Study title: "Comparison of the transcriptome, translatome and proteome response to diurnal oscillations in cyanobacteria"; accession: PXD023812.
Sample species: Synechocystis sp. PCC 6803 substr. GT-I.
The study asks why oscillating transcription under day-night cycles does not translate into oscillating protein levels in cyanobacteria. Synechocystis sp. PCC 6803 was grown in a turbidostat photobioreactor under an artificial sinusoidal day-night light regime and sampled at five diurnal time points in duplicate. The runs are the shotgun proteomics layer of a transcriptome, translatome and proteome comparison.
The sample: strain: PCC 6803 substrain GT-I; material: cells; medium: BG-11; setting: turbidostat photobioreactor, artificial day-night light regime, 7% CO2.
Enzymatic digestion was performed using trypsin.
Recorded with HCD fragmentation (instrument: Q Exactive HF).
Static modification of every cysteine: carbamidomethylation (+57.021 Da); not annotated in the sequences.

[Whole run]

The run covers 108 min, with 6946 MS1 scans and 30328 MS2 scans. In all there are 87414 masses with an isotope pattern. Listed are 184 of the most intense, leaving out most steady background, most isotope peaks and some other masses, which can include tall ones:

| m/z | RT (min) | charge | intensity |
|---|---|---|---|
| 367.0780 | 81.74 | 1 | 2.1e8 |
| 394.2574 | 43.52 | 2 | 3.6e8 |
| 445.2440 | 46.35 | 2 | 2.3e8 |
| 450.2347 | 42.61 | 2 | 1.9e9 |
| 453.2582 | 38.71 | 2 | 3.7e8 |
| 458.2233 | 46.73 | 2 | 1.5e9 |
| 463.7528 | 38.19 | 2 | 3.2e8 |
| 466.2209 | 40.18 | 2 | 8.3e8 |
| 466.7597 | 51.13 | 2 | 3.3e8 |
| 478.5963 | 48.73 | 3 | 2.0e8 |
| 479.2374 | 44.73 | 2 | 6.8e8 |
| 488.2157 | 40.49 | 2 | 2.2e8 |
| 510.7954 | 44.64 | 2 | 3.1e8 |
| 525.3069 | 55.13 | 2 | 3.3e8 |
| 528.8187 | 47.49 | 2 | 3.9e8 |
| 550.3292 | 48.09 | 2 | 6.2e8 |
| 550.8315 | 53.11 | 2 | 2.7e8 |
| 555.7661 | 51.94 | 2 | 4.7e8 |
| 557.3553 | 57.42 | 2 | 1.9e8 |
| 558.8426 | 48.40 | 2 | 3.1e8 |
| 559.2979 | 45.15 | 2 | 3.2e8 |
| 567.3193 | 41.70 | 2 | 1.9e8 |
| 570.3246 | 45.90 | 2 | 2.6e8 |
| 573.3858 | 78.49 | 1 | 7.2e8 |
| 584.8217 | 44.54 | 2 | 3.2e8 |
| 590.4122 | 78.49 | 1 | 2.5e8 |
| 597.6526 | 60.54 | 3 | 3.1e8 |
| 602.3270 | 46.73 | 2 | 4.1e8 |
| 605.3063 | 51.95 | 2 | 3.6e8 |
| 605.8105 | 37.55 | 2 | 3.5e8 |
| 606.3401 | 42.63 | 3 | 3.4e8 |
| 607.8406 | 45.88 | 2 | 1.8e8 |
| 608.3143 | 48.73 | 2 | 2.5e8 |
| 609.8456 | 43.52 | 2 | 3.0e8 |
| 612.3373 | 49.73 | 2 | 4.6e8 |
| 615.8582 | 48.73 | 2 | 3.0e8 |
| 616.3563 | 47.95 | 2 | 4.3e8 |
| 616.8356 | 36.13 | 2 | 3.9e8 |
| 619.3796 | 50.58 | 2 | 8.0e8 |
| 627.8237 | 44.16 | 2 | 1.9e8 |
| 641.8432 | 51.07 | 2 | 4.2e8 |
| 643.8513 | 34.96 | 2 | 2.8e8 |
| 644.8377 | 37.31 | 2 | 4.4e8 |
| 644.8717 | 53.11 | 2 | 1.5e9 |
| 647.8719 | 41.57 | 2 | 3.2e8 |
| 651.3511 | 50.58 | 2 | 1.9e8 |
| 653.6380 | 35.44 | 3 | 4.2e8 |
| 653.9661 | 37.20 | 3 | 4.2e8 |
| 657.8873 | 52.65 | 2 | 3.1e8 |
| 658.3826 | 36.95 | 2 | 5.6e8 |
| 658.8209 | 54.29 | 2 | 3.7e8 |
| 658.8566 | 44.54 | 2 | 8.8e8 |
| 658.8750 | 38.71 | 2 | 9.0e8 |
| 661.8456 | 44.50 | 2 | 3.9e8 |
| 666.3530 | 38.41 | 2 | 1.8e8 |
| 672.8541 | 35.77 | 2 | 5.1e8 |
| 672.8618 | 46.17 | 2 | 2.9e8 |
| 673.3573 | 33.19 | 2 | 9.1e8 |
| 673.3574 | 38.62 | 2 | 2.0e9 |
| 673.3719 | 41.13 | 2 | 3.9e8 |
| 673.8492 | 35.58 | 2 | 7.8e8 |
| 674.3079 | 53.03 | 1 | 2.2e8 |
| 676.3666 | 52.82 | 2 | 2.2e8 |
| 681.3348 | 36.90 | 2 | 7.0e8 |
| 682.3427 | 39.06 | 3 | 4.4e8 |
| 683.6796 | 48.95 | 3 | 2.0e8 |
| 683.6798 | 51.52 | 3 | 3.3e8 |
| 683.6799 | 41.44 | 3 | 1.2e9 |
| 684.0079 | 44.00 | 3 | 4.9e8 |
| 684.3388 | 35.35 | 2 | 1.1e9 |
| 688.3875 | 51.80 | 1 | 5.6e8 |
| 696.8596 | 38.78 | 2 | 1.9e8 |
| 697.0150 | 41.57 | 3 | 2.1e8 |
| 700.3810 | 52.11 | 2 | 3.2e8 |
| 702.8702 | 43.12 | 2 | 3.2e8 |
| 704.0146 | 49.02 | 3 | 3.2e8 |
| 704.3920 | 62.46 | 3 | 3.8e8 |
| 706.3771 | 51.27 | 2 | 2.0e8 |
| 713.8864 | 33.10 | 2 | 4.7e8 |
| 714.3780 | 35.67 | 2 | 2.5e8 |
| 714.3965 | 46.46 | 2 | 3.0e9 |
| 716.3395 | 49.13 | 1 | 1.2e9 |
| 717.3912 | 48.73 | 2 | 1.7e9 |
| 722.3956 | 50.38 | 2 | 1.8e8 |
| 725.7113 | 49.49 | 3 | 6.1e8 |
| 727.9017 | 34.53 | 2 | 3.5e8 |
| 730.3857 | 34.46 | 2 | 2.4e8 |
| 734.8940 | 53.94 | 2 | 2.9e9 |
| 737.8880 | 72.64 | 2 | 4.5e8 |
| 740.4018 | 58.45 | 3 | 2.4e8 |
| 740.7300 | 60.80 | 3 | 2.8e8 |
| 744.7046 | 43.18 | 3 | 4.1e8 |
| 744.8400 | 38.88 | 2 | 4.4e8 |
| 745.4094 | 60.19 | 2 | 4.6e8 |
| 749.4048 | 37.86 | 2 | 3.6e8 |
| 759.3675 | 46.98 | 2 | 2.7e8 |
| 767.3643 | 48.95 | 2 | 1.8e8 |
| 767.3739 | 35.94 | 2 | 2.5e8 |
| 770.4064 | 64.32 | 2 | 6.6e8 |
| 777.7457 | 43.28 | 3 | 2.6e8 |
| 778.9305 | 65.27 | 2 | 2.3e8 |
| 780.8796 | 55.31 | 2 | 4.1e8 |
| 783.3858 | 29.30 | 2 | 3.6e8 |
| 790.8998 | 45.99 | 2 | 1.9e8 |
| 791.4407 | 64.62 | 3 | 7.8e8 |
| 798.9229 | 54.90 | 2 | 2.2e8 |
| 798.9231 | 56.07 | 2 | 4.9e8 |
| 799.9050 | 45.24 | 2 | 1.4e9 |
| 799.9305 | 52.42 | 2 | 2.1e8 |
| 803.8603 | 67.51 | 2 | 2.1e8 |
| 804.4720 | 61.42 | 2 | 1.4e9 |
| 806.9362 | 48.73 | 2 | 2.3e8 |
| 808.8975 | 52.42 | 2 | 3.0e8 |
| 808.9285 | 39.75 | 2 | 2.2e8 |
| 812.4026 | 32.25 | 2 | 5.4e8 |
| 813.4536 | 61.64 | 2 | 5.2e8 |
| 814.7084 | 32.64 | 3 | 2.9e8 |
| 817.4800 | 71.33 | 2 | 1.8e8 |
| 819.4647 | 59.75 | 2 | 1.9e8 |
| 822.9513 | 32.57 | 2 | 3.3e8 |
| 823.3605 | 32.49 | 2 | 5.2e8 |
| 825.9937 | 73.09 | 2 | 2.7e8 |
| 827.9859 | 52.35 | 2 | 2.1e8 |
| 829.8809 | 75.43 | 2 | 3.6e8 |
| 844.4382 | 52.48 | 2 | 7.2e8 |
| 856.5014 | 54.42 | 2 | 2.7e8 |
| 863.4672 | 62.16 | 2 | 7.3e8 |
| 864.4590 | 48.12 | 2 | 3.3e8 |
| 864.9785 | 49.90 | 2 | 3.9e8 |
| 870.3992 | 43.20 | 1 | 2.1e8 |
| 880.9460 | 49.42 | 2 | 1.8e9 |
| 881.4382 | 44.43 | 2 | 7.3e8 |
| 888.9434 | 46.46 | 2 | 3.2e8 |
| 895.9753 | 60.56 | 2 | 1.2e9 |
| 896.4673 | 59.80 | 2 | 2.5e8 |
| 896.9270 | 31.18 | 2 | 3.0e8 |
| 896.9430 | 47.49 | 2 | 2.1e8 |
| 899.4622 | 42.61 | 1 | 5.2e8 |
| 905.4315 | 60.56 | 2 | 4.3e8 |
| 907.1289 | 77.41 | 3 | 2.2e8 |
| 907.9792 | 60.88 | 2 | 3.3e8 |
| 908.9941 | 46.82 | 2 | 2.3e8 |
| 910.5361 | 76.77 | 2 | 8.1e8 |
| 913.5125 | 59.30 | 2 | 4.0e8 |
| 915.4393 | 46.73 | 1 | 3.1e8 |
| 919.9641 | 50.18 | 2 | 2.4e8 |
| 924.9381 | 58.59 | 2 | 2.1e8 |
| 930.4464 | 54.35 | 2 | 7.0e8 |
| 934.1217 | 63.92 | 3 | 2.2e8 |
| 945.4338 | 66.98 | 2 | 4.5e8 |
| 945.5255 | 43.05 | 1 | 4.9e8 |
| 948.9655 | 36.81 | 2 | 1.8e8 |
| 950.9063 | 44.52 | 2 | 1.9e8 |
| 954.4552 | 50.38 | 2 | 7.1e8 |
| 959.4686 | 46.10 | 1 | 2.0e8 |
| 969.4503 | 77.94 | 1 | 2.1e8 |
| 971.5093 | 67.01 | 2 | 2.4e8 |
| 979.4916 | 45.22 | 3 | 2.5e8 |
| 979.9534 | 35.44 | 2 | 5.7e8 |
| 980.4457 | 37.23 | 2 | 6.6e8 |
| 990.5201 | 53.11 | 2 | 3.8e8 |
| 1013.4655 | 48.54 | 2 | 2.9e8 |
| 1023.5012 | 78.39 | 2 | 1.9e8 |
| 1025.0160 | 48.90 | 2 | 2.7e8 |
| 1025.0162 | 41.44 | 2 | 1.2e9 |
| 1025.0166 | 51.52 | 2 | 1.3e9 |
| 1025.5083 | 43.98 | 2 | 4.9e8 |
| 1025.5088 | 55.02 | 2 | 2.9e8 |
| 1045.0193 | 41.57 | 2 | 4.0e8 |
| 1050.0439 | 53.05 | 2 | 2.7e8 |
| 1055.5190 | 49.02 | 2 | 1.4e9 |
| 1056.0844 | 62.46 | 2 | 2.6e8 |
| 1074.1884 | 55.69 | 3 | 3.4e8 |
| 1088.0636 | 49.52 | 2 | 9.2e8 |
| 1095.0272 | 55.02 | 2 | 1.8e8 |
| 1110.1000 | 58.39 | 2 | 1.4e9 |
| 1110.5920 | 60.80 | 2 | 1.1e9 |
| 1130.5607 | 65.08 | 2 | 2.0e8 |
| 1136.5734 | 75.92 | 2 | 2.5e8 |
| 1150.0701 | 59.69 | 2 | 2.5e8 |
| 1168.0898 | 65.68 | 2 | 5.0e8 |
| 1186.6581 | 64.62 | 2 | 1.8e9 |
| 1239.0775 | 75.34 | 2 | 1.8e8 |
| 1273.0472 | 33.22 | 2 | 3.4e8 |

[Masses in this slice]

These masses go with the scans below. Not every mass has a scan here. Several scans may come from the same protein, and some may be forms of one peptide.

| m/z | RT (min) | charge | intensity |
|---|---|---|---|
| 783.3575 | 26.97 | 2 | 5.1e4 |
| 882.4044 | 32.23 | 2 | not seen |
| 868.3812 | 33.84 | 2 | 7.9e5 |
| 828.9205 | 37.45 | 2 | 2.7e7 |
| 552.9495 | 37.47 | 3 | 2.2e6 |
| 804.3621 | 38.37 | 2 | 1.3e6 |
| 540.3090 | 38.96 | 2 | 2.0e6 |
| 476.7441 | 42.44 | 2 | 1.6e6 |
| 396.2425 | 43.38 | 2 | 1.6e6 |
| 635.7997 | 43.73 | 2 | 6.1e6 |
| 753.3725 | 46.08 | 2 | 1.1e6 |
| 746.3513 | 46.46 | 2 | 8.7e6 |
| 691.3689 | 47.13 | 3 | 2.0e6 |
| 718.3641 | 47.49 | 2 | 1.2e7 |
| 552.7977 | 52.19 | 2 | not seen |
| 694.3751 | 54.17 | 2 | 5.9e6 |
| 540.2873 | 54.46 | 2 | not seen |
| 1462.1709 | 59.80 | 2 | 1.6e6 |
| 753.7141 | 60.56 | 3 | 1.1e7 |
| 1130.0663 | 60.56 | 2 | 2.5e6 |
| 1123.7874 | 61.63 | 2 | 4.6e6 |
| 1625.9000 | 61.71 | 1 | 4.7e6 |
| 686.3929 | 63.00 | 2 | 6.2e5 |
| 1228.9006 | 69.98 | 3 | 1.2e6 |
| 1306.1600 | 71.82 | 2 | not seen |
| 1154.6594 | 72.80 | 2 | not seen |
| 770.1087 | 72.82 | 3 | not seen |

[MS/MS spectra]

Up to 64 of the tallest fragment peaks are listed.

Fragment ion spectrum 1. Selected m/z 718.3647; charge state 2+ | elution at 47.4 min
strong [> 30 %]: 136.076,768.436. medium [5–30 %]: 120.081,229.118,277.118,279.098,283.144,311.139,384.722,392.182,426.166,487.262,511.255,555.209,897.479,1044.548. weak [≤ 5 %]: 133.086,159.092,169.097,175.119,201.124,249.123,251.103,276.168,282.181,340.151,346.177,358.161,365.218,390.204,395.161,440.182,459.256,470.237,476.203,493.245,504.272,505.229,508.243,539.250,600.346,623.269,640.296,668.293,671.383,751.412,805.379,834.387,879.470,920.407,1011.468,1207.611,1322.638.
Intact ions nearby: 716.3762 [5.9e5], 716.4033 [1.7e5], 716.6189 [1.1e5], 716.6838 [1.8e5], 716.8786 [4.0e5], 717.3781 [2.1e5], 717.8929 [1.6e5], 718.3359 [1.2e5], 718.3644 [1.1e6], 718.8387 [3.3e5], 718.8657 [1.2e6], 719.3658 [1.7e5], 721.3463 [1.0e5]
Shortlist:
* IDYFEPALPNTR (confidence 99%)
Interpreted peaks: {"768.44": "y7+", "136.08": "Imm-Y", "487.26": "y4+", "897.48": "y8+", "392.18": "b3+", "1044.55": "y9+", "229.12": "b2+", "283.14": "internal YF-CO", "277.12": "internal FE", "311.14": "internal YF", "120.08": "Imm-F", "426.17": "internal DYF", "384.72": "y7++", "279.10": "internal DY", "555.21": "internal DYFE", "511.26": "a4+", "470.24": "y4-NH3+", "600.35": "y5+", "440.18": "internal YFE", "671.38": "y6+", "201.12": "a2+", "1207.61": "y10+", "1322.64": "y11+", "879.47": "y8-H2O+", "169.10": "internal PA", "175.12": "y1+", "251.10": "internal DY-CO", "751.41": "y7-NH3+", "282.18": "internal PAL", "539.25": "b4+", "249.12": "internal FE-CO", "668.29": "b5+", "640.30": "a5+", "276.17": "y2+"}

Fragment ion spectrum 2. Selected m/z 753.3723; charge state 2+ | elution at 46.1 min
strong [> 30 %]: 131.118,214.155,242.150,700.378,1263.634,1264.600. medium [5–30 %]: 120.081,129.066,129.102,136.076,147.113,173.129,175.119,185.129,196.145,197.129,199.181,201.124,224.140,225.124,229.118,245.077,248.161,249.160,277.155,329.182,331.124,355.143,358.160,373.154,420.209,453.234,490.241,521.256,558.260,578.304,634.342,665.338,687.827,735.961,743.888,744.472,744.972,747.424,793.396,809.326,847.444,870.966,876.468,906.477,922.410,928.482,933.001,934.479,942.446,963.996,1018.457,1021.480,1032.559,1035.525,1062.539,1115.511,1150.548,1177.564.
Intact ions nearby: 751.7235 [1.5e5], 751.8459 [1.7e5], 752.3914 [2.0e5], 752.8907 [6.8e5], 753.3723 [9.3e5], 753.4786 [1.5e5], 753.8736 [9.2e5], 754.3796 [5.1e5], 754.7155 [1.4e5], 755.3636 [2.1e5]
Shortlist:
* LQSDQSFPIWER (confidence 99%)
Interpreted peaks: {"1264.60": "y10+", "242.15": "b2+", "700.38": "y5+", "214.16": "a2+", "934.48": "y7+", "175.12": "y1+", "1062.54": "y8+", "847.44": "y6+", "225.12": "b2-NH3+", "490.24": "y3+", "1177.56": "y9+", "687.83": "y11-H2O++", "224.14": "b2-H2O+", "329.18": "b3+", "120.08": "Imm-F", "331.12": "internal QSD"}

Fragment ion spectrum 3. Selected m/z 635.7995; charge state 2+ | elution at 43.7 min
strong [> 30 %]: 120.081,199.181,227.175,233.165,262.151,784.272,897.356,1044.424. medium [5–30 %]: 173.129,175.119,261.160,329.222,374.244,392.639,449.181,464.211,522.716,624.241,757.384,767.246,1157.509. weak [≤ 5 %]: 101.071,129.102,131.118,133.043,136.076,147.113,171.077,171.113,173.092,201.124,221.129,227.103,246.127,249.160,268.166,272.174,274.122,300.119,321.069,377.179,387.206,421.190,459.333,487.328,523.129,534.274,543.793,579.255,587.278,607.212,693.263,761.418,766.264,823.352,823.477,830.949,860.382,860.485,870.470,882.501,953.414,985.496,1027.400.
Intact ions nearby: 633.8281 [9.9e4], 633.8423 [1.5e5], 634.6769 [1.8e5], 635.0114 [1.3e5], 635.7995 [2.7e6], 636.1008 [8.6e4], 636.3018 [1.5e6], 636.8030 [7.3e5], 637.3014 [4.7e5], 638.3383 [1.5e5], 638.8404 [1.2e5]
Shortlist:
* ILFICCSDSR (confidence 99%)
Interpreted peaks: {"784.27": "y6+", "1044.42": "y8+", "199.18": "a2+", "227.18": "b2+", "897.36": "y7+", "233.17": "internal LF-CO", "262.15": "y2+", "120.08": "Imm-F", "374.24": "b3+", "624.24": "y5+", "261.16": "internal LF", "392.64": "y6++", "1157.51": "y9+", "464.21": "y4+", "449.18": "y7++", "175.12": "y1+", "522.72": "y8++", "767.25": "y6-NH3+", "133.04": "Imm-C(cam)", "421.19": "internal FIC", "523.13": "internal CCSD", "274.12": "internal IC", "377.18": "y3+", "459.33": "a4+", "1027.40": "y8-NH3+", "766.26": "y6-H2O+", "321.07": "internal CC", "607.21": "y5-NH3+", "534.27": "internal LFIC", "579.26": "y9++", "487.33": "b4+", "246.13": "internal IC-CO"}

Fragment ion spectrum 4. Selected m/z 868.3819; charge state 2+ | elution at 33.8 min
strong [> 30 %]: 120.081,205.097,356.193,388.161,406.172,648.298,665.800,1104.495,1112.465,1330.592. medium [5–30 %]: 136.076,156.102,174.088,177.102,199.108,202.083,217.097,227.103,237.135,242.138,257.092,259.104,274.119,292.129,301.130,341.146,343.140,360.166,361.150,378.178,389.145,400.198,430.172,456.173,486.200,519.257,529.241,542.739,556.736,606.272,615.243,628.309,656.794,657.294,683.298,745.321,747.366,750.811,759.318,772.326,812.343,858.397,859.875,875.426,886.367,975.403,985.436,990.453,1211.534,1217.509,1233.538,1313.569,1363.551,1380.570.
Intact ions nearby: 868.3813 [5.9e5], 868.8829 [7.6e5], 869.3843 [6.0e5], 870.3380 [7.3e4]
Shortlist:
* FGSNPENDQVEYHVT (confidence 99%)
Interpreted peaks: {"1330.59": "y11+", "120.08": "Imm-F", "665.80": "y11++", "205.10": "b2+", "406.17": "b4+", "356.19": "y3+", "648.30": "y5+", "1104.50": "y9+", "388.16": "b4-H2O+", "292.13": "b3+", "519.26": "y4+", "227.10": "internal PE", "990.45": "y8+", "430.17": "internal EYH", "202.08": "internal SN", "274.12": "b3-H2O+", "747.37": "y6+", "456.17": "internal PEND", "301.13": "internal YH", "529.24": "internal VEYH", "237.14": "internal HV", "1233.54": "y10+", "136.08": "Imm-Y", "177.10": "a2+", "378.18": "a4+", "400.20": "internal YHV", "259.10": "internal GSN", "683.30": "internal PENDQV", "875.43": "y7+", "759.32": "b13++", "341.15": "internal NPE", "1313.57": "y11-NH3+", "389.15": "b4-NH3+", "1217.51": "b11+", "656.79": "y11-H2O++", "858.40": "y7-NH3+", "486.20": "b5-NH3+", "1380.57": "b12+", "750.81": "b13-NH3++", "859.88": "parent-NH3++", "199.11": "internal PE-CO", "1363.55": "b12-NH3+", "174.09": "internal SN-CO", "615.24": "b6-NH3+"}

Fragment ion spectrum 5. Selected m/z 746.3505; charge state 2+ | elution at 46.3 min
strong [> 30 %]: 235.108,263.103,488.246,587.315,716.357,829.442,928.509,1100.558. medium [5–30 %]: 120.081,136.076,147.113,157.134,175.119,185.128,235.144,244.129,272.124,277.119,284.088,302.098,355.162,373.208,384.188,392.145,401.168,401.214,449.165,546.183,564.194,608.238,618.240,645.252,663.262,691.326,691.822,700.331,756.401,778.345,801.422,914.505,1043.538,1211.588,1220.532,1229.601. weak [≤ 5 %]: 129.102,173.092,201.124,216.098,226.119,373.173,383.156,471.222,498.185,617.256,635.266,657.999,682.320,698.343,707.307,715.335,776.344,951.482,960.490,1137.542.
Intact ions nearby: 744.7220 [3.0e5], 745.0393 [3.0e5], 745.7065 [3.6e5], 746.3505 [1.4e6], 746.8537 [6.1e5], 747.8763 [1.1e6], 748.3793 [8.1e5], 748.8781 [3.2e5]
Shortlist:
* DFEGDVIEVSPER (confidence 99%)
Interpreted peaks: {"235.11": "a2+", "829.44": "y7+", "716.36": "y6+", "1100.56": "y10+", "488.25": "y4+", "263.10": "b2+", "928.51": "y8+", "587.32": "y5+", "175.12": "y1+", "401.21": "y3+", "120.08": "Imm-F", "1229.60": "y11+", "564.19": "b5+", "1043.54": "y9+", "302.10": "internal EGD", "663.26": "b6+", "392.15": "b3+", "284.09": "internal EGD-H2O", "449.17": "b4+", "546.18": "b5-H2O+", "277.12": "internal FE", "384.19": "y3-NH3+", "645.25": "b6-H2O+", "401.17": "internal EGDV", "1211.59": "y11-H2O+", "272.12": "internal GDV", "635.27": "a6+", "776.34": "b7+", "698.34": "y6-H2O+", "471.22": "y4-NH3+"}

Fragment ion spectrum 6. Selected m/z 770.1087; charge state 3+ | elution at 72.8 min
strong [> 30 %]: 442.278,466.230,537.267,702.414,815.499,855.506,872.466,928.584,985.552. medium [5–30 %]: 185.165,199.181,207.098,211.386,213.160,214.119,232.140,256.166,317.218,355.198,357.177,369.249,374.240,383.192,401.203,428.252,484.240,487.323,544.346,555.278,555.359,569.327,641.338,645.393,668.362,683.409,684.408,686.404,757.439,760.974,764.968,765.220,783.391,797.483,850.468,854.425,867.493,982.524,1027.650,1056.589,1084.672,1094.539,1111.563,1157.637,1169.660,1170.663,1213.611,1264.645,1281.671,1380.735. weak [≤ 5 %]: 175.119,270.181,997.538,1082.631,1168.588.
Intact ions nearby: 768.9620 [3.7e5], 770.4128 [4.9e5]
Shortlist:
* LVINELNADEIGVLIGTGIGGLK (confidence 99%)
Interpreted peaks: {"702.41": "y8+", "815.50": "y9+", "928.58": "y10+", "1111.56": "b10+", "1281.67": "b12+", "645.39": "y7+", "1084.67": "y12+", "213.16": "b2+", "374.24": "y4+", "544.35": "y6+", "185.17": "a2+", "684.41": "y8-H2O+", "569.33": "b5+", "850.47": "b8-NH3+", "982.52": "b9+", "867.49": "b8+", "1094.54": "b10-NH3+", "1264.65": "b12-NH3+", "1027.65": "y11+", "357.18": "internal INE", "797.48": "y9-H2O+", "317.22": "y3+", "1380.74": "b13+", "487.32": "y5+", "270.18": "internal IGV"}

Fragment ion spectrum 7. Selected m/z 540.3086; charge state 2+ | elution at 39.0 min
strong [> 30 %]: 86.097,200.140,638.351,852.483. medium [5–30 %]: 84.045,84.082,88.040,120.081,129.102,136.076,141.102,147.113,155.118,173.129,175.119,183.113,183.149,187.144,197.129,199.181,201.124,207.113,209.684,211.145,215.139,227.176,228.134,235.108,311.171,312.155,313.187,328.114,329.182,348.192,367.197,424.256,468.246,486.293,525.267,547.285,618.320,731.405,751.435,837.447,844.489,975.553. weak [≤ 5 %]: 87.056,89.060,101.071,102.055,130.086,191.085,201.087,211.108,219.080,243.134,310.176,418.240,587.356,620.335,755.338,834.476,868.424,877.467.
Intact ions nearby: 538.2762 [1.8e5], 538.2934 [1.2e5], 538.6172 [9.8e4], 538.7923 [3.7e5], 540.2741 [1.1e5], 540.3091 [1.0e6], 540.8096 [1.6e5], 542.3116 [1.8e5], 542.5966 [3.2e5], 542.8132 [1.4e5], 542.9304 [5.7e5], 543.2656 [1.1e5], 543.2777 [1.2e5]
Shortlist:
* NLTIIGTGYK (confidence 99%)
Interpreted peaks: {"200.14": "a2+", "86.10": "Imm-L/I", "852.48": "y8+", "638.35": "y6+", "525.27": "y5+", "228.13": "b2+", "136.08": "Imm-Y", "751.44": "y7+", "311.17": "b3-H2O+", "187.14": "internal LT-CO", "215.14": "internal LT", "367.20": "y3+", "199.18": "internal II-CO", "329.18": "b3+", "147.11": "y1+", "129.10": "y1-H2O+", "227.18": "internal II", "468.25": "y4+", "424.26": "b4-H2O+", "197.13": "internal LT-H2O", "84.08": "Imm-K-NH3", "312.16": "b3-NH3+", "130.09": "y1-NH3+", "87.06": "a1+", "310.18": "y2+", "834.48": "y8-H2O+", "620.34": "y6-H2O+", "211.11": "b2-NH3+"}

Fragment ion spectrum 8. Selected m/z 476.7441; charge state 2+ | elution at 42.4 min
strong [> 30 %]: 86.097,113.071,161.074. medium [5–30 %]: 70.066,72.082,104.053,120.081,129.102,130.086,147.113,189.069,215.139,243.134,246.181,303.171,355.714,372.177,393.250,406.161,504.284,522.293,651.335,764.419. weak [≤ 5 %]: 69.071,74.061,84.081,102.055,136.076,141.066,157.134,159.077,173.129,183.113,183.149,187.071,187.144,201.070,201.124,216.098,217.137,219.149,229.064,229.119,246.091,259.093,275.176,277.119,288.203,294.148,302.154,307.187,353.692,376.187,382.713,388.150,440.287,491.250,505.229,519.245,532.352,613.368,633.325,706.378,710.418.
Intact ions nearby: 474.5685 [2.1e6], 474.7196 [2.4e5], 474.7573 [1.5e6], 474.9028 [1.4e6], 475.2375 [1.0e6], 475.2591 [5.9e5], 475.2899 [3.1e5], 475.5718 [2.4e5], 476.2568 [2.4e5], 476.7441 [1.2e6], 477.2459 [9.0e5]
Shortlist:
* GMIEEFVK (confidence 99%)
Interpreted peaks: {"86.10": "Imm-L/I", "161.07": "a2+", "651.34": "y5+", "764.42": "y6+", "189.07": "b2+", "120.08": "Imm-F", "147.11": "y1+", "522.29": "y4+", "104.05": "Imm-M", "243.13": "internal IE", "393.25": "y3+", "215.14": "internal IE-CO", "246.18": "y2+", "504.28": "y4-H2O+", "372.18": "internal IEE", "72.08": "Imm-V", "406.16": "internal EEF", "129.10": "y1-H2O+", "130.09": "y1-NH3+", "519.25": "internal IEEF", "382.71": "y6++", "259.09": "internal EE", "633.33": "y5-H2O+", "84.08": "Imm-K-NH3", "388.15": "internal EEF-H2O", "505.23": "internal EEFV", "277.12": "internal EF", "102.06": "Imm-E", "302.15": "b3+", "376.19": "internal EFV"}

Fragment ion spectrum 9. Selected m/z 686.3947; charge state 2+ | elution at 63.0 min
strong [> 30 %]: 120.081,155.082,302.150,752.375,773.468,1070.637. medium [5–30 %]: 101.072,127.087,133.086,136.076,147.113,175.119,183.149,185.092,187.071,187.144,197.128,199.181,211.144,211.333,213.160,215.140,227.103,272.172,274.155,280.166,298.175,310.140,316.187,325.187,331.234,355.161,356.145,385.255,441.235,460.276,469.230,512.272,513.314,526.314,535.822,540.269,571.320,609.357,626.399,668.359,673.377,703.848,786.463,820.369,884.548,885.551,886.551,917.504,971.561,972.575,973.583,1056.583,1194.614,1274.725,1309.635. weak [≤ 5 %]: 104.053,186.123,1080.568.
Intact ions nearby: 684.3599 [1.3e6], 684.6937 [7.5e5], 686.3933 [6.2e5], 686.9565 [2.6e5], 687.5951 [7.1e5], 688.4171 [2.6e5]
Shortlist:
* PGFPSLFIQLPR (confidence 99%)
Interpreted peaks: {"1070.64": "y9+", "155.08": "b2+", "120.08": "Imm-F", "302.15": "b3+", "773.47": "y6+", "973.58": "y8+", "535.82": "y9++", "886.55": "y7+", "175.12": "y1+", "626.40": "y5+", "185.09": "internal PS", "513.31": "y4+", "272.17": "y2+", "1274.73": "y11+", "183.15": "internal LP-CO", "211.14": "internal LP", "274.16": "a3+", "609.36": "y10++", "127.09": "a2+", "280.17": "internal PSL-H2O", "298.18": "internal PSL", "101.07": "Imm-Q", "385.26": "y3+"}

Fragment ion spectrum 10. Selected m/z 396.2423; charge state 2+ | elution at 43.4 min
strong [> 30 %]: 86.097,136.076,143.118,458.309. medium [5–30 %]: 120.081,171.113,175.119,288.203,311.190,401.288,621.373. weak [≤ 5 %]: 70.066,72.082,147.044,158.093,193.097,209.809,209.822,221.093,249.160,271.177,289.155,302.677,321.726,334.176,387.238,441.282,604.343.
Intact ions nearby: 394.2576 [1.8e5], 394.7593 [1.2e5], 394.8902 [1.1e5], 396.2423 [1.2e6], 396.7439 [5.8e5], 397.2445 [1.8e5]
Shortlist:
* GLYGLLR (confidence 99%)
Interpreted peaks: {"143.12": "a2+", "136.08": "Imm-Y", "458.31": "y4+", "86.10": "Imm-L/I", "621.37": "y5+", "171.11": "b2+", "175.12": "y1+", "401.29": "y3+", "311.19": "y5++", "288.20": "y2+", "271.18": "y2-NH3+", "221.09": "internal YG", "334.18": "b3+", "387.24": "parent-H2O++", "302.68": "y5-NH3++", "441.28": "y4-NH3+", "193.10": "internal YG-CO", "158.09": "y1-NH3+", "604.34": "y5-NH3+"}

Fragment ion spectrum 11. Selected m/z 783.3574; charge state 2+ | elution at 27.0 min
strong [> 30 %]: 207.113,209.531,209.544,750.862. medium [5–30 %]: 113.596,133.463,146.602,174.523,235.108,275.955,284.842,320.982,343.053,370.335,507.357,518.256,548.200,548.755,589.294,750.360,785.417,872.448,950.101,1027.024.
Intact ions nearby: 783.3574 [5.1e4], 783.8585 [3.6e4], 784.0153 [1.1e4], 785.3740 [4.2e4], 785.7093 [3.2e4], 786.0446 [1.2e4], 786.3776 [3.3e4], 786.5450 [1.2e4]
Shortlist:
* SFTDDQSPVAEQNK (confidence 90%)
Interpreted peaks: {"207.11": "a2+", "785.42": "y7+", "589.29": "y5+", "872.45": "y8+", "235.11": "b2+", "518.26": "y4+", "548.20": "b5-H2O+"}

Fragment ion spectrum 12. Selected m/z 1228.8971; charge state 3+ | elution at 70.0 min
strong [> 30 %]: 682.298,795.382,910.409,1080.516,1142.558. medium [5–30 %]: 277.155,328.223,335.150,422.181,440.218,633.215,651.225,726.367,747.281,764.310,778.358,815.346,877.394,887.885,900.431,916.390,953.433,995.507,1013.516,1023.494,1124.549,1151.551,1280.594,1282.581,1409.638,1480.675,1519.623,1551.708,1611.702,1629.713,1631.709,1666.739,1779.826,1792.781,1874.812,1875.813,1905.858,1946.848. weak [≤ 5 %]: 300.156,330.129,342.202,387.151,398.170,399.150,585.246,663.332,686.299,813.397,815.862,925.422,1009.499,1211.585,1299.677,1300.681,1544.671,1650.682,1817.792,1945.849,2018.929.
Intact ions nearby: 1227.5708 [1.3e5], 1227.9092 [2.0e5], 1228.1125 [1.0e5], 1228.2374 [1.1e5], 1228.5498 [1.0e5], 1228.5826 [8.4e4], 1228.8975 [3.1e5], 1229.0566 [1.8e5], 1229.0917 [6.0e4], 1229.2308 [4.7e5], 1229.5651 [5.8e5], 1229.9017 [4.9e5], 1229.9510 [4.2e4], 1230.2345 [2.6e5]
Shortlist: unidentified

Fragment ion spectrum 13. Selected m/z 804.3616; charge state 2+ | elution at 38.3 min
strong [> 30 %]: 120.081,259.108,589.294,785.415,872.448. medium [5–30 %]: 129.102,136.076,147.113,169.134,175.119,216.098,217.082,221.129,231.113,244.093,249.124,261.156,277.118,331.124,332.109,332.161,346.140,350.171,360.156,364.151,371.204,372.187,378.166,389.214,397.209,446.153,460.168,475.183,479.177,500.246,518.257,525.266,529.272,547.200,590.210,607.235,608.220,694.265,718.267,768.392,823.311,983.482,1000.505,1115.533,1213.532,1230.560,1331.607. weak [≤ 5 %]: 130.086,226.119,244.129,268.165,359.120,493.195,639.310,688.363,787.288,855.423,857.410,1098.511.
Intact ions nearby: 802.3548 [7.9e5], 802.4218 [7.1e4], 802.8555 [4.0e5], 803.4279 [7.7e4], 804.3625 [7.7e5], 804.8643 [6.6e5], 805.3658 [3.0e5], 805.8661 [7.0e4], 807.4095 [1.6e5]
Against scan 11, the neutral mass is about 42.01 Da heavier. The peaks in common include that scan's y4+, y5+, y7+ and y8+. Moved by the same mass: scan 11's b2+ to 277.12.
Shortlist:
* [+42.0106]-SFTDDQSPVAEQNK (confidence 99%)
Interpreted peaks: {"785.42": "y7+", "120.08": "Imm-F", "872.45": "y8+", "589.29": "y5+", "259.11": "b2-H2O+", "518.26": "y4+", "1230.56": "y11+", "1115.53": "y10+", "389.21": "y3+", "261.16": "y2+", "378.17": "b3+", "823.31": "b7+", "360.16": "b3-H2O+", "372.19": "y3-NH3+", "332.11": "internal TDD", "983.48": "y9-NH3+", "277.12": "b2+", "479.18": "internal FTDD", "129.10": "y1-H2O+", "475.18": "b4-H2O+", "371.20": "y3-H2O+", "460.17": "internal TDDQ", "1000.51": "y9+", "590.21": "b5-H2O+", "1331.61": "y12+", "500.25": "y4-H2O+", "249.12": "a2+", "346.14": "internal FTD-H2O", "147.11": "y1+", "244.09": "internal DQ", "768.39": "y7-NH3+", "525.27": "internal PVAEQ", "217.08": "internal TD", "350.17": "a3+", "608.22": "b5+", "364.15": "internal FTD", "718.27": "b6-H2O+", "397.21": "internal PVAE", "1213.53": "y11-NH3+", "216.10": "internal QS", "446.15": "internal DDQS", "331.12": "internal DQS", "1098.51": "y10-NH3+", "688.36": "y6+", "244.13": "y2-NH3+", "359.12": "internal DDQ", "639.31": "internal PVAEQN", "855.42": "y8-NH3+", "493.20": "b4+", "130.09": "y1-NH3+", "268.17": "internal PVA"}

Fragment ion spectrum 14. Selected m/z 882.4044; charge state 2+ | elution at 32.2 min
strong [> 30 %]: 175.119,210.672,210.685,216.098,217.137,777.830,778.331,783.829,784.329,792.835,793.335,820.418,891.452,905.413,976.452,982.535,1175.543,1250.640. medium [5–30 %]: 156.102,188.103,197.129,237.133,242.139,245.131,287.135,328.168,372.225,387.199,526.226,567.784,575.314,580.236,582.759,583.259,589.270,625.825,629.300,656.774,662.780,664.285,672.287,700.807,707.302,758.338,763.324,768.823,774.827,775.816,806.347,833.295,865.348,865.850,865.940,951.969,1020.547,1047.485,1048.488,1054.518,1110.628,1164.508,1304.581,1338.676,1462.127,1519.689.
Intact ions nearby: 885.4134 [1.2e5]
Shortlist:
* MISQEQAAFEQNPDR (confidence 99%)
Interpreted peaks: {"976.45": "y8+", "217.14": "a2+", "175.12": "y1+", "905.41": "y7+", "1175.54": "y10+", "1304.58": "y11+", "1048.49": "y9+ iso1", "758.34": "y6+", "387.20": "y3+", "1047.49": "y9+", "1519.69": "y13+", "629.30": "y5+", "245.13": "b2+", "589.27": "b5+"}

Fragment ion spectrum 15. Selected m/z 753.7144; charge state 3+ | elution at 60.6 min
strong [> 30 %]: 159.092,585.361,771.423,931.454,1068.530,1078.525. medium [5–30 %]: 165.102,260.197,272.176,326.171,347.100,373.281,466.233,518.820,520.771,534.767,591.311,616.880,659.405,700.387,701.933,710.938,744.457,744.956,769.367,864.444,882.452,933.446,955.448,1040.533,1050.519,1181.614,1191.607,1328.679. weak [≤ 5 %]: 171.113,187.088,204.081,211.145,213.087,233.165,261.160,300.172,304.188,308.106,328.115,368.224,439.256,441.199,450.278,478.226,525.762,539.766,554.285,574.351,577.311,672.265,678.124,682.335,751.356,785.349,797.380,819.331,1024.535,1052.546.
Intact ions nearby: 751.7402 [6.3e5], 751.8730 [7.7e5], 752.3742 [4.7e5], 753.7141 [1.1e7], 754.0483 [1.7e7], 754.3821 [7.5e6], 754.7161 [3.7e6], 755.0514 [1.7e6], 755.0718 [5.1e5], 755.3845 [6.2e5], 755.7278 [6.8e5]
Shortlist:
* LGTICHSLWLFCADPDLLK (confidence 99%)
Interpreted peaks: {"585.36": "y5+", "931.45": "y8+", "1078.53": "y9+", "1068.53": "b9+", "771.42": "y7+", "159.09": "Imm-W", "882.45": "b8+", "1181.61": "b10+", "864.44": "b8-H2O+", "534.77": "b9++", "700.39": "y6+", "326.17": "internal PDL", "1040.53": "a9+", "769.37": "b7+", "1328.68": "b11+", "1050.52": "b9-H2O+", "591.31": "b10++", "1191.61": "y10+", "260.20": "y2+", "373.28": "y3+", "466.23": "y8++", "272.18": "internal LW-CO", "347.10": "internal CAD", "171.11": "b2+", "213.09": "internal DP", "525.76": "b9-H2O++", "439.26": "internal PDLL", "233.17": "internal LF-CO", "308.11": "internal FC", "539.77": "y9++", "328.12": "internal DPD", "300.17": "internal LW", "751.36": "b7-H2O+", "441.20": "internal DPDL", "682.34": "b6+", "261.16": "internal LF"}

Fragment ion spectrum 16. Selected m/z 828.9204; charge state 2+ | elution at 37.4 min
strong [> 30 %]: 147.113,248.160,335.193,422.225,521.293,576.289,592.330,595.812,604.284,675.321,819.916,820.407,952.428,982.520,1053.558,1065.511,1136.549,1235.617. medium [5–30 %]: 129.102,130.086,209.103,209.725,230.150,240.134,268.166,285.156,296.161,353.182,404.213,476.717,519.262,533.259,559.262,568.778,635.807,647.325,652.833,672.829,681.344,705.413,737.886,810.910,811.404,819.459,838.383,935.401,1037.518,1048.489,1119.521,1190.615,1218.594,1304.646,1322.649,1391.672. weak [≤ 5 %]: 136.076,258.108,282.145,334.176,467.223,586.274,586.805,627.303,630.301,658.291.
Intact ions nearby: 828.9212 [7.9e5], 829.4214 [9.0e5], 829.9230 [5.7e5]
Shortlist:
* [-17.0265]-QALGNHAYNIAVSSTK (confidence 99%)
Interpreted peaks: {"422.23": "y4+", "820.41": "parent-NH3++", "1136.55": "b11+", "604.28": "b6+", "1053.56": "y10+", "982.52": "y9+", "675.32": "b7+", "952.43": "b9+", "1065.51": "b10+", "335.19": "y3+", "248.16": "y2+", "592.33": "y6+", "819.92": "parent-H2O++", "147.11": "y1+", "576.29": "a6+", "595.81": "y11++", "521.29": "y5+", "1235.62": "b12+", "838.38": "b8+", "129.10": "y1-H2O+", "819.46": "y8+", "1190.62": "y11+", "568.78": "b11++", "533.26": "b10++", "130.09": "y1-NH3+", "737.89": "y14++", "681.34": "y13++", "647.33": "a7+", "705.41": "y7+", "652.83": "y12++", "230.15": "y2-H2O+", "296.16": "b3+", "1119.52": "b11-NH3+", "404.21": "y4-H2O+", "476.72": "b9++", "1048.49": "b10-NH3+", "1322.65": "b13+", "1037.52": "a10+", "209.10": "internal HA", "353.18": "b4+", "1391.67": "b14-H2O+", "285.16": "internal LGN", "935.40": "b9-NH3+", "268.17": "a3+", "1218.59": "b12-NH3+", "672.83": "y13-NH3++", "136.08": "Imm-Y", "658.29": "b7-NH3+", "467.22": "b5+", "586.81": "y11-H2O++", "586.27": "b6-H2O+"}

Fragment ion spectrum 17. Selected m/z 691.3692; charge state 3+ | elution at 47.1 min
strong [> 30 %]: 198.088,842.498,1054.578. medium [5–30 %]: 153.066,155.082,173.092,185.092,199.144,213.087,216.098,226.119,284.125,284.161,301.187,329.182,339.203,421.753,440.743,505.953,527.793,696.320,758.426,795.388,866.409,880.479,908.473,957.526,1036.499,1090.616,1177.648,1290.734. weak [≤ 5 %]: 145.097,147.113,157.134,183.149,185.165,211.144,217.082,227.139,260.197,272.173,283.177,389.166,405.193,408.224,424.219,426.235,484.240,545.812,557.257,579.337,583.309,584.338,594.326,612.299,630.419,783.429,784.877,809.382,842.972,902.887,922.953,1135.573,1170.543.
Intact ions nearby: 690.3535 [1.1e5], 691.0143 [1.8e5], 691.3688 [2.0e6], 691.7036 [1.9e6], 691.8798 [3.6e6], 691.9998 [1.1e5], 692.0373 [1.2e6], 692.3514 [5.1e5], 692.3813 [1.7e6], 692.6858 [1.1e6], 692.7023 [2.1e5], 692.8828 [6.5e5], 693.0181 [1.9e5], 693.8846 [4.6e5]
Shortlist:
* ATESPAPQLSPLPGFGHLPR (confidence 99%)
Interpreted peaks: {"880.48": "y8+", "1090.62": "y10+", "758.43": "y14++", "440.74": "y8++", "1177.65": "y11+", "284.13": "b3-H2O+", "173.09": "b2+", "1290.73": "y12+", "339.20": "internal PQL", "155.08": "b2-H2O+", "594.33": "internal PAPQLS", "145.10": "a2+", "272.17": "y2+", "389.17": "b4+", "783.43": "y7+", "579.34": "y5+", "545.81": "y10++", "557.26": "b6+"}
Further peaks fit a co-eluting peptide: GSALPDPDSALVLK/2 at m/z 691.88, with y1+ 147.11, b3+ 216.10, y2+ 260.20, b4+ 329.18, b5+ 426.24, y6+ 630.42, y8+ 842.50, y9+ 957.53, y10+ 1054.58

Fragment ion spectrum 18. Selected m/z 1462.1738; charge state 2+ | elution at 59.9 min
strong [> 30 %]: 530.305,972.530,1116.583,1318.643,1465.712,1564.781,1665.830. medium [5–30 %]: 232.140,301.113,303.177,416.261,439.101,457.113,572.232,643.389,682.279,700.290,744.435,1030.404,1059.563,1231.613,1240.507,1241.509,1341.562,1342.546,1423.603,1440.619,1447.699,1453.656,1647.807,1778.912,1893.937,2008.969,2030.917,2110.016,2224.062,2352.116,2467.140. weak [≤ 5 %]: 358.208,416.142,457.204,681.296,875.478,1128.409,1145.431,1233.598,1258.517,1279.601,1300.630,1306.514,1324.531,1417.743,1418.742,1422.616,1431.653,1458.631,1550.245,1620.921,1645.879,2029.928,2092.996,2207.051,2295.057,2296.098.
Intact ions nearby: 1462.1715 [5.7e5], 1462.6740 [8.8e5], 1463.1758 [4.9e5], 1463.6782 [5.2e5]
Shortlist:
* GVDGQDGANTDDLTVFSDGSPMTLNLAGR (confidence 99%)
Interpreted peaks: {"1465.71": "y14+", "972.53": "y9+", "1318.64": "y13+", "1116.58": "y11+", "1665.83": "y16+", "1564.78": "y15+", "530.31": "y5+", "1231.61": "y12+", "232.14": "y2+", "303.18": "y3+", "744.44": "y7+", "2224.06": "y21+", "2110.02": "y20+", "416.26": "y4+", "1778.91": "y17+", "1893.94": "y18+", "643.39": "y6+", "2008.97": "y19+", "1059.56": "y10+", "1341.56": "b14-H2O+", "2352.12": "y23+", "301.11": "internal DGQ", "1241.51": "b13-H2O+ iso1", "682.28": "b8-H2O+", "700.29": "b8+", "1342.55": "b14-NH3+", "1240.51": "b13-H2O+", "572.23": "b6+", "2467.14": "y24+", "1447.70": "y14-H2O+", "1440.62": "b15-H2O+", "1647.81": "y16-H2O+", "1030.40": "b11+", "1453.66": "parent-NH3++", "1145.43": "b12+", "1258.52": "b13+", "1458.63": "b15+", "2093.00": "y20-NH3+", "416.14": "internal DGQD", "457.20": "b5+", "1300.63": "y13-H2O+", "1128.41": "b12-NH3+", "875.48": "y8+"}

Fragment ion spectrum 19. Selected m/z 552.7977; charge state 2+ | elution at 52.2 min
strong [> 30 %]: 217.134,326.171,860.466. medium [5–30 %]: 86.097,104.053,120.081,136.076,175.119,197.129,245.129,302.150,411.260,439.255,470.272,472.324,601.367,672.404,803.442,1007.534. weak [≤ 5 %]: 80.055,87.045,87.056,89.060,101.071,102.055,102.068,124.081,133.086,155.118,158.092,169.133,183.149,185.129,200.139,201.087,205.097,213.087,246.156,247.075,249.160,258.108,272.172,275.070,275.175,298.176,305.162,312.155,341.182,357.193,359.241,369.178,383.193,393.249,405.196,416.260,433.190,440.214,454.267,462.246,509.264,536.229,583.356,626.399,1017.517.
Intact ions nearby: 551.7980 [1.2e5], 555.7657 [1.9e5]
Shortlist:
* PFGMAELLAR (confidence 99%)
Interpreted peaks: {"860.47": "y8+", "217.13": "a2+", "1007.53": "y9+", "86.10": "Imm-L/I", "672.40": "y6+", "302.15": "b3+", "245.13": "b2+", "175.12": "y1+", "120.08": "Imm-F", "803.44": "y7+", "601.37": "y5+", "472.32": "y4+", "104.05": "Imm-M", "405.20": "a4+", "359.24": "y3+", "246.16": "y2+", "433.19": "b4+", "185.13": "internal LA", "583.36": "y5-H2O+", "158.09": "y1-NH3+", "102.06": "Imm-E", "205.10": "internal FG", "201.09": "internal AE"}

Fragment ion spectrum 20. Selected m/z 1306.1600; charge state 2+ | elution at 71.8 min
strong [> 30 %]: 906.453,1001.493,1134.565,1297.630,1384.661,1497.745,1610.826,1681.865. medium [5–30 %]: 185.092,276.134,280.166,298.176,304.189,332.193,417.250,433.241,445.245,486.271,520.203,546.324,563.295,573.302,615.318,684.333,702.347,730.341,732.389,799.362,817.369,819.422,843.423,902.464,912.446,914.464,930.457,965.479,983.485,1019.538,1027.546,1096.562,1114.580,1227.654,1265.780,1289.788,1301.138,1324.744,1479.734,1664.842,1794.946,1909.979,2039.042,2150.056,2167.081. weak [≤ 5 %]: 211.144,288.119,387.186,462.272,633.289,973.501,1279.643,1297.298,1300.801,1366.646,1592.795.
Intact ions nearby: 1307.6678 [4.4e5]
Shortlist:
* SPLFQEDLALLSYDLSSGELTGQK (confidence 99%)
Interpreted peaks: {"1384.66": "y13+", "1497.75": "y14+", "1610.83": "y15+", "1681.87": "y16+", "1297.63": "y12+", "906.45": "y9+", "1001.49": "b9+", "1134.57": "y11+", "1114.58": "b10+", "1019.54": "y10+", "817.37": "b7+", "819.42": "y8+", "298.18": "b3+", "445.25": "b4+", "930.46": "b8+", "1909.98": "y18+", "702.35": "b6+", "332.19": "y3+", "546.32": "y5+", "732.39": "y7+", "433.24": "y4+", "730.34": "internal PLFQED", "573.30": "b5+", "1794.95": "y17+", "1227.65": "b11+", "615.32": "internal PLFQE", "983.49": "b9-H2O+", "417.25": "a4+", "912.45": "b8-H2O+", "486.27": "internal PLFQ", "280.17": "b3-H2O+", "799.36": "b7-H2O+", "185.09": "b2+", "902.46": "a8+", "276.13": "internal FQ", "2150.06": "y20-NH3+", "1096.56": "b10-H2O+", "1479.73": "y14-H2O+", "2167.08": "y20+", "684.33": "b6-H2O+", "1664.84": "y16-NH3+", "520.20": "internal FQED", "1592.80": "b14+", "211.14": "internal PL", "1366.65": "y13-H2O+", "973.50": "a9+", "387.19": "internal SGEL"}

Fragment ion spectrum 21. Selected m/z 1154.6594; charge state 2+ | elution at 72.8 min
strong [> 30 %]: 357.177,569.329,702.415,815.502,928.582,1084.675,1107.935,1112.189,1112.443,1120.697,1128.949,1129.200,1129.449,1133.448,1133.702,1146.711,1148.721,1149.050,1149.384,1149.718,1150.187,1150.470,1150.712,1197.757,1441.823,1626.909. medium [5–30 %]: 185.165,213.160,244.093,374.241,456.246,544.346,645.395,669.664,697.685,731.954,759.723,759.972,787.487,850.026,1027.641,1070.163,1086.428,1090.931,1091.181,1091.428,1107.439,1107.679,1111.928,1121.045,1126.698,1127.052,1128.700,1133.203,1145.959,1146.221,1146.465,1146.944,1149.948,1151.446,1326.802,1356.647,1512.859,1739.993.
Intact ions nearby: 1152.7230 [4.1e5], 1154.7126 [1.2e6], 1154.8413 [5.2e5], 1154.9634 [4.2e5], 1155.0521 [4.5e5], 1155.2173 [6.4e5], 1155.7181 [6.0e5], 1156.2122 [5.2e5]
The same neutral mass as scan 6, at another charge and at about the same time. The peaks in common include scan 6's b5+, y4+, y6+, y7+, y8+, y9+, y10+ and y12+.
Shortlist:
* LVINELNADEIGVLIGTGIGGLK (confidence 99%)
Interpreted peaks: {"702.42": "y8+", "1084.68": "y12+", "928.58": "y10+", "1626.91": "y17+", "815.50": "y9+", "1197.76": "y13+", "357.18": "internal INE", "1441.82": "y15+", "569.33": "b5+", "213.16": "b2+", "1512.86": "y16+", "1739.99": "y18+", "374.24": "y4+", "544.35": "y6+", "1326.80": "y14+", "185.17": "a2+", "456.25": "internal VINE", "645.40": "y7+"}

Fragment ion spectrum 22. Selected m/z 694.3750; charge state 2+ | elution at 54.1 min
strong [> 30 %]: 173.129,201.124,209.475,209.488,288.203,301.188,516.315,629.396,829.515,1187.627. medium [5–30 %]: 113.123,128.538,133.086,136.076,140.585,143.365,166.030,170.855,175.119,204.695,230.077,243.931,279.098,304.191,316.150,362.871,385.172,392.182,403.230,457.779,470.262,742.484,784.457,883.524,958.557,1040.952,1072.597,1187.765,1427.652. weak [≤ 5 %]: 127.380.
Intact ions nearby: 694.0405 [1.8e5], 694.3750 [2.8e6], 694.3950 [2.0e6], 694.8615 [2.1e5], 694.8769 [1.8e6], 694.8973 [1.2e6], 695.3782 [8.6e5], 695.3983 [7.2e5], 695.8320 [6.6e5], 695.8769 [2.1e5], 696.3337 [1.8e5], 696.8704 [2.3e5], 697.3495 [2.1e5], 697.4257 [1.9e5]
Shortlist:
* SLDNESILLDLR (confidence 99%)
Interpreted peaks: {"173.13": "a2+", "829.52": "y7+", "288.20": "y2+", "629.40": "y5+", "1187.63": "y10+", "201.12": "b2+", "516.32": "y4+", "958.56": "y8+", "742.48": "y6+", "1072.60": "y9+", "316.15": "b3+", "403.23": "y3+", "230.08": "internal DN", "175.12": "y1+"}

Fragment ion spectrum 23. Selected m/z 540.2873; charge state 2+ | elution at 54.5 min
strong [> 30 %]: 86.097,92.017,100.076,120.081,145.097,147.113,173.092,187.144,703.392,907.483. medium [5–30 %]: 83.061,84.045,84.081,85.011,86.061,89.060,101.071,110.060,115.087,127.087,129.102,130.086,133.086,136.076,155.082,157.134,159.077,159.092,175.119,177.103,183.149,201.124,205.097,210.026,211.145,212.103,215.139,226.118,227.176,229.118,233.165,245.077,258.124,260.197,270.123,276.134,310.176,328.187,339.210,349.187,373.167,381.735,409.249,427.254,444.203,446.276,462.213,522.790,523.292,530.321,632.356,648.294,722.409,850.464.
Shortlist:
* ATGFAWWIK (confidence 99%)
Interpreted peaks: {"86.10": "Imm-L/I", "145.10": "a2+", "120.08": "Imm-F", "173.09": "b2+", "907.48": "y7+", "703.39": "y5+", "147.11": "y1+", "632.36": "y4+", "446.28": "y3+", "159.09": "Imm-W", "212.10": "b3-H2O+", "260.20": "y2+", "177.10": "internal GF-CO", "155.08": "b2-H2O+", "130.09": "y1-NH3+", "129.10": "y1-H2O+", "850.46": "y6+", "444.20": "internal AWW", "84.08": "Imm-K-NH3", "159.08": "internal TG", "462.21": "internal GFAW", "373.17": "internal WW", "205.10": "internal GF", "276.13": "internal GFA", "258.12": "internal AW"}

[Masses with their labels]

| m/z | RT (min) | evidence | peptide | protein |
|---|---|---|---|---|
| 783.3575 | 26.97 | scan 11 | SFTDDQSPVAEQNK | nusG |
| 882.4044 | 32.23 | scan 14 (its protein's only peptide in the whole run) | MISQEQAAFEQNPDR | cbaB (rests on one peptide) |
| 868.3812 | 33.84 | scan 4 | FGSNPENDQVEYHVT | Slr1854 protein (P73605) |
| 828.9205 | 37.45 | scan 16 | [-17.0265]-QALGNHAYNIAVSSTK | fabF |
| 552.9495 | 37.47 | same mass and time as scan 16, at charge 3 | [-17.0265]-QALGNHAYNIAVSSTK | fabF |
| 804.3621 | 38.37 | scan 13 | [+42.0106]-SFTDDQSPVAEQNK | nusG |
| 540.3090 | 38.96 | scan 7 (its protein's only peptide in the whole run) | NLTIIGTGYK | Slr0613 protein (P72582) (rests on one peptide) |
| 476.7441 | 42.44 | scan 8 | GMIEEFVK | Slr1854 protein (P73605) |
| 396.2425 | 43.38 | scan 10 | GLYGLLR | Slr0443 protein (P74379) |
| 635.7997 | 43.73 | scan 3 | ILFICCSDSR | ccaA |
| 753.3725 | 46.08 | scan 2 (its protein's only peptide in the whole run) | LQSDQSFPIWER | ams1 (rests on one peptide) |
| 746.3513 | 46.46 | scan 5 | DFEGDVIEVSPER | nusG |
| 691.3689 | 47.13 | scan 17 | ATESPAPQLSPLPGFGHLPR | ccaA |
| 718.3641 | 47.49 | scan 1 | IDYFEPALPNTR | Slr0443 protein (P74379) |
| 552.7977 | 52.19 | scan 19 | PFGMAELLAR | OmpR subfamily (Q55942) |
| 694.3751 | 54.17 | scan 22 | SLDNESILLDLR | Ssl1707 protein (P74781) |
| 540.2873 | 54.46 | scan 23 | ATGFAWWIK | malQ |
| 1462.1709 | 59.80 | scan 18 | GVDGQDGANTDDLTVFSDGSPMTLNLAGR | Slr1940 protein (P74500) |
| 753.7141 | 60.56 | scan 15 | LGTICHSLWLFCADPDLLK | Slr1854 protein (P73605) |
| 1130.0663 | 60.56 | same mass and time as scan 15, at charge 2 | LGTICHSLWLFCADPDLLK | Slr1854 protein (P73605) |
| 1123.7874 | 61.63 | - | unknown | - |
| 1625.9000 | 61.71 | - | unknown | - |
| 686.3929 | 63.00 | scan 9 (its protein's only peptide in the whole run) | PGFPSLFIQLPR | ureE (rests on one peptide) |
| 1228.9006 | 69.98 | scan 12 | unknown | - |
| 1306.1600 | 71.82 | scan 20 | SPLFQEDLALLSYDLSSGELTGQK | nadE |
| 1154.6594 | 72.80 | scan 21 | LVINELNADEIGVLIGTGIGGLK | fabF |
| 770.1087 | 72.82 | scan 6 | LVINELNADEIGVLIGTGIGGLK | fabF |

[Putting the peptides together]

- Scans 1 and 10: 2 peptides of Slr0443 protein (slr0443, P74379). These scans cover residues 68-79 and 81-87 of its 125 residues.
- Scans 3 and 17: 2 peptides of Carbonic anhydrase (ccaA, Q54735). These scans cover residues 34-43 and 244-263 of its 274 residues.
- Scans 4, 8 and 15: 3 peptides of Slr1854 protein (slr1854, P73605). These scans cover residues 49-63, 121-139 and 183-190 of its 198 residues.
- Scans 5, 11 and 13: 2 peptides of Transcription termination/antitermination protein NusG (nusG, P36265). These scans cover residues 2-15 and 166-178 of its 205 residues.
- Scans 6, 16 and 21: 2 peptides of 3-oxoacyl-[acyl-carrier-protein] synthase 2 (fabF, P73283). These scans cover residues 94-116 and 324-339 of its 416 residues.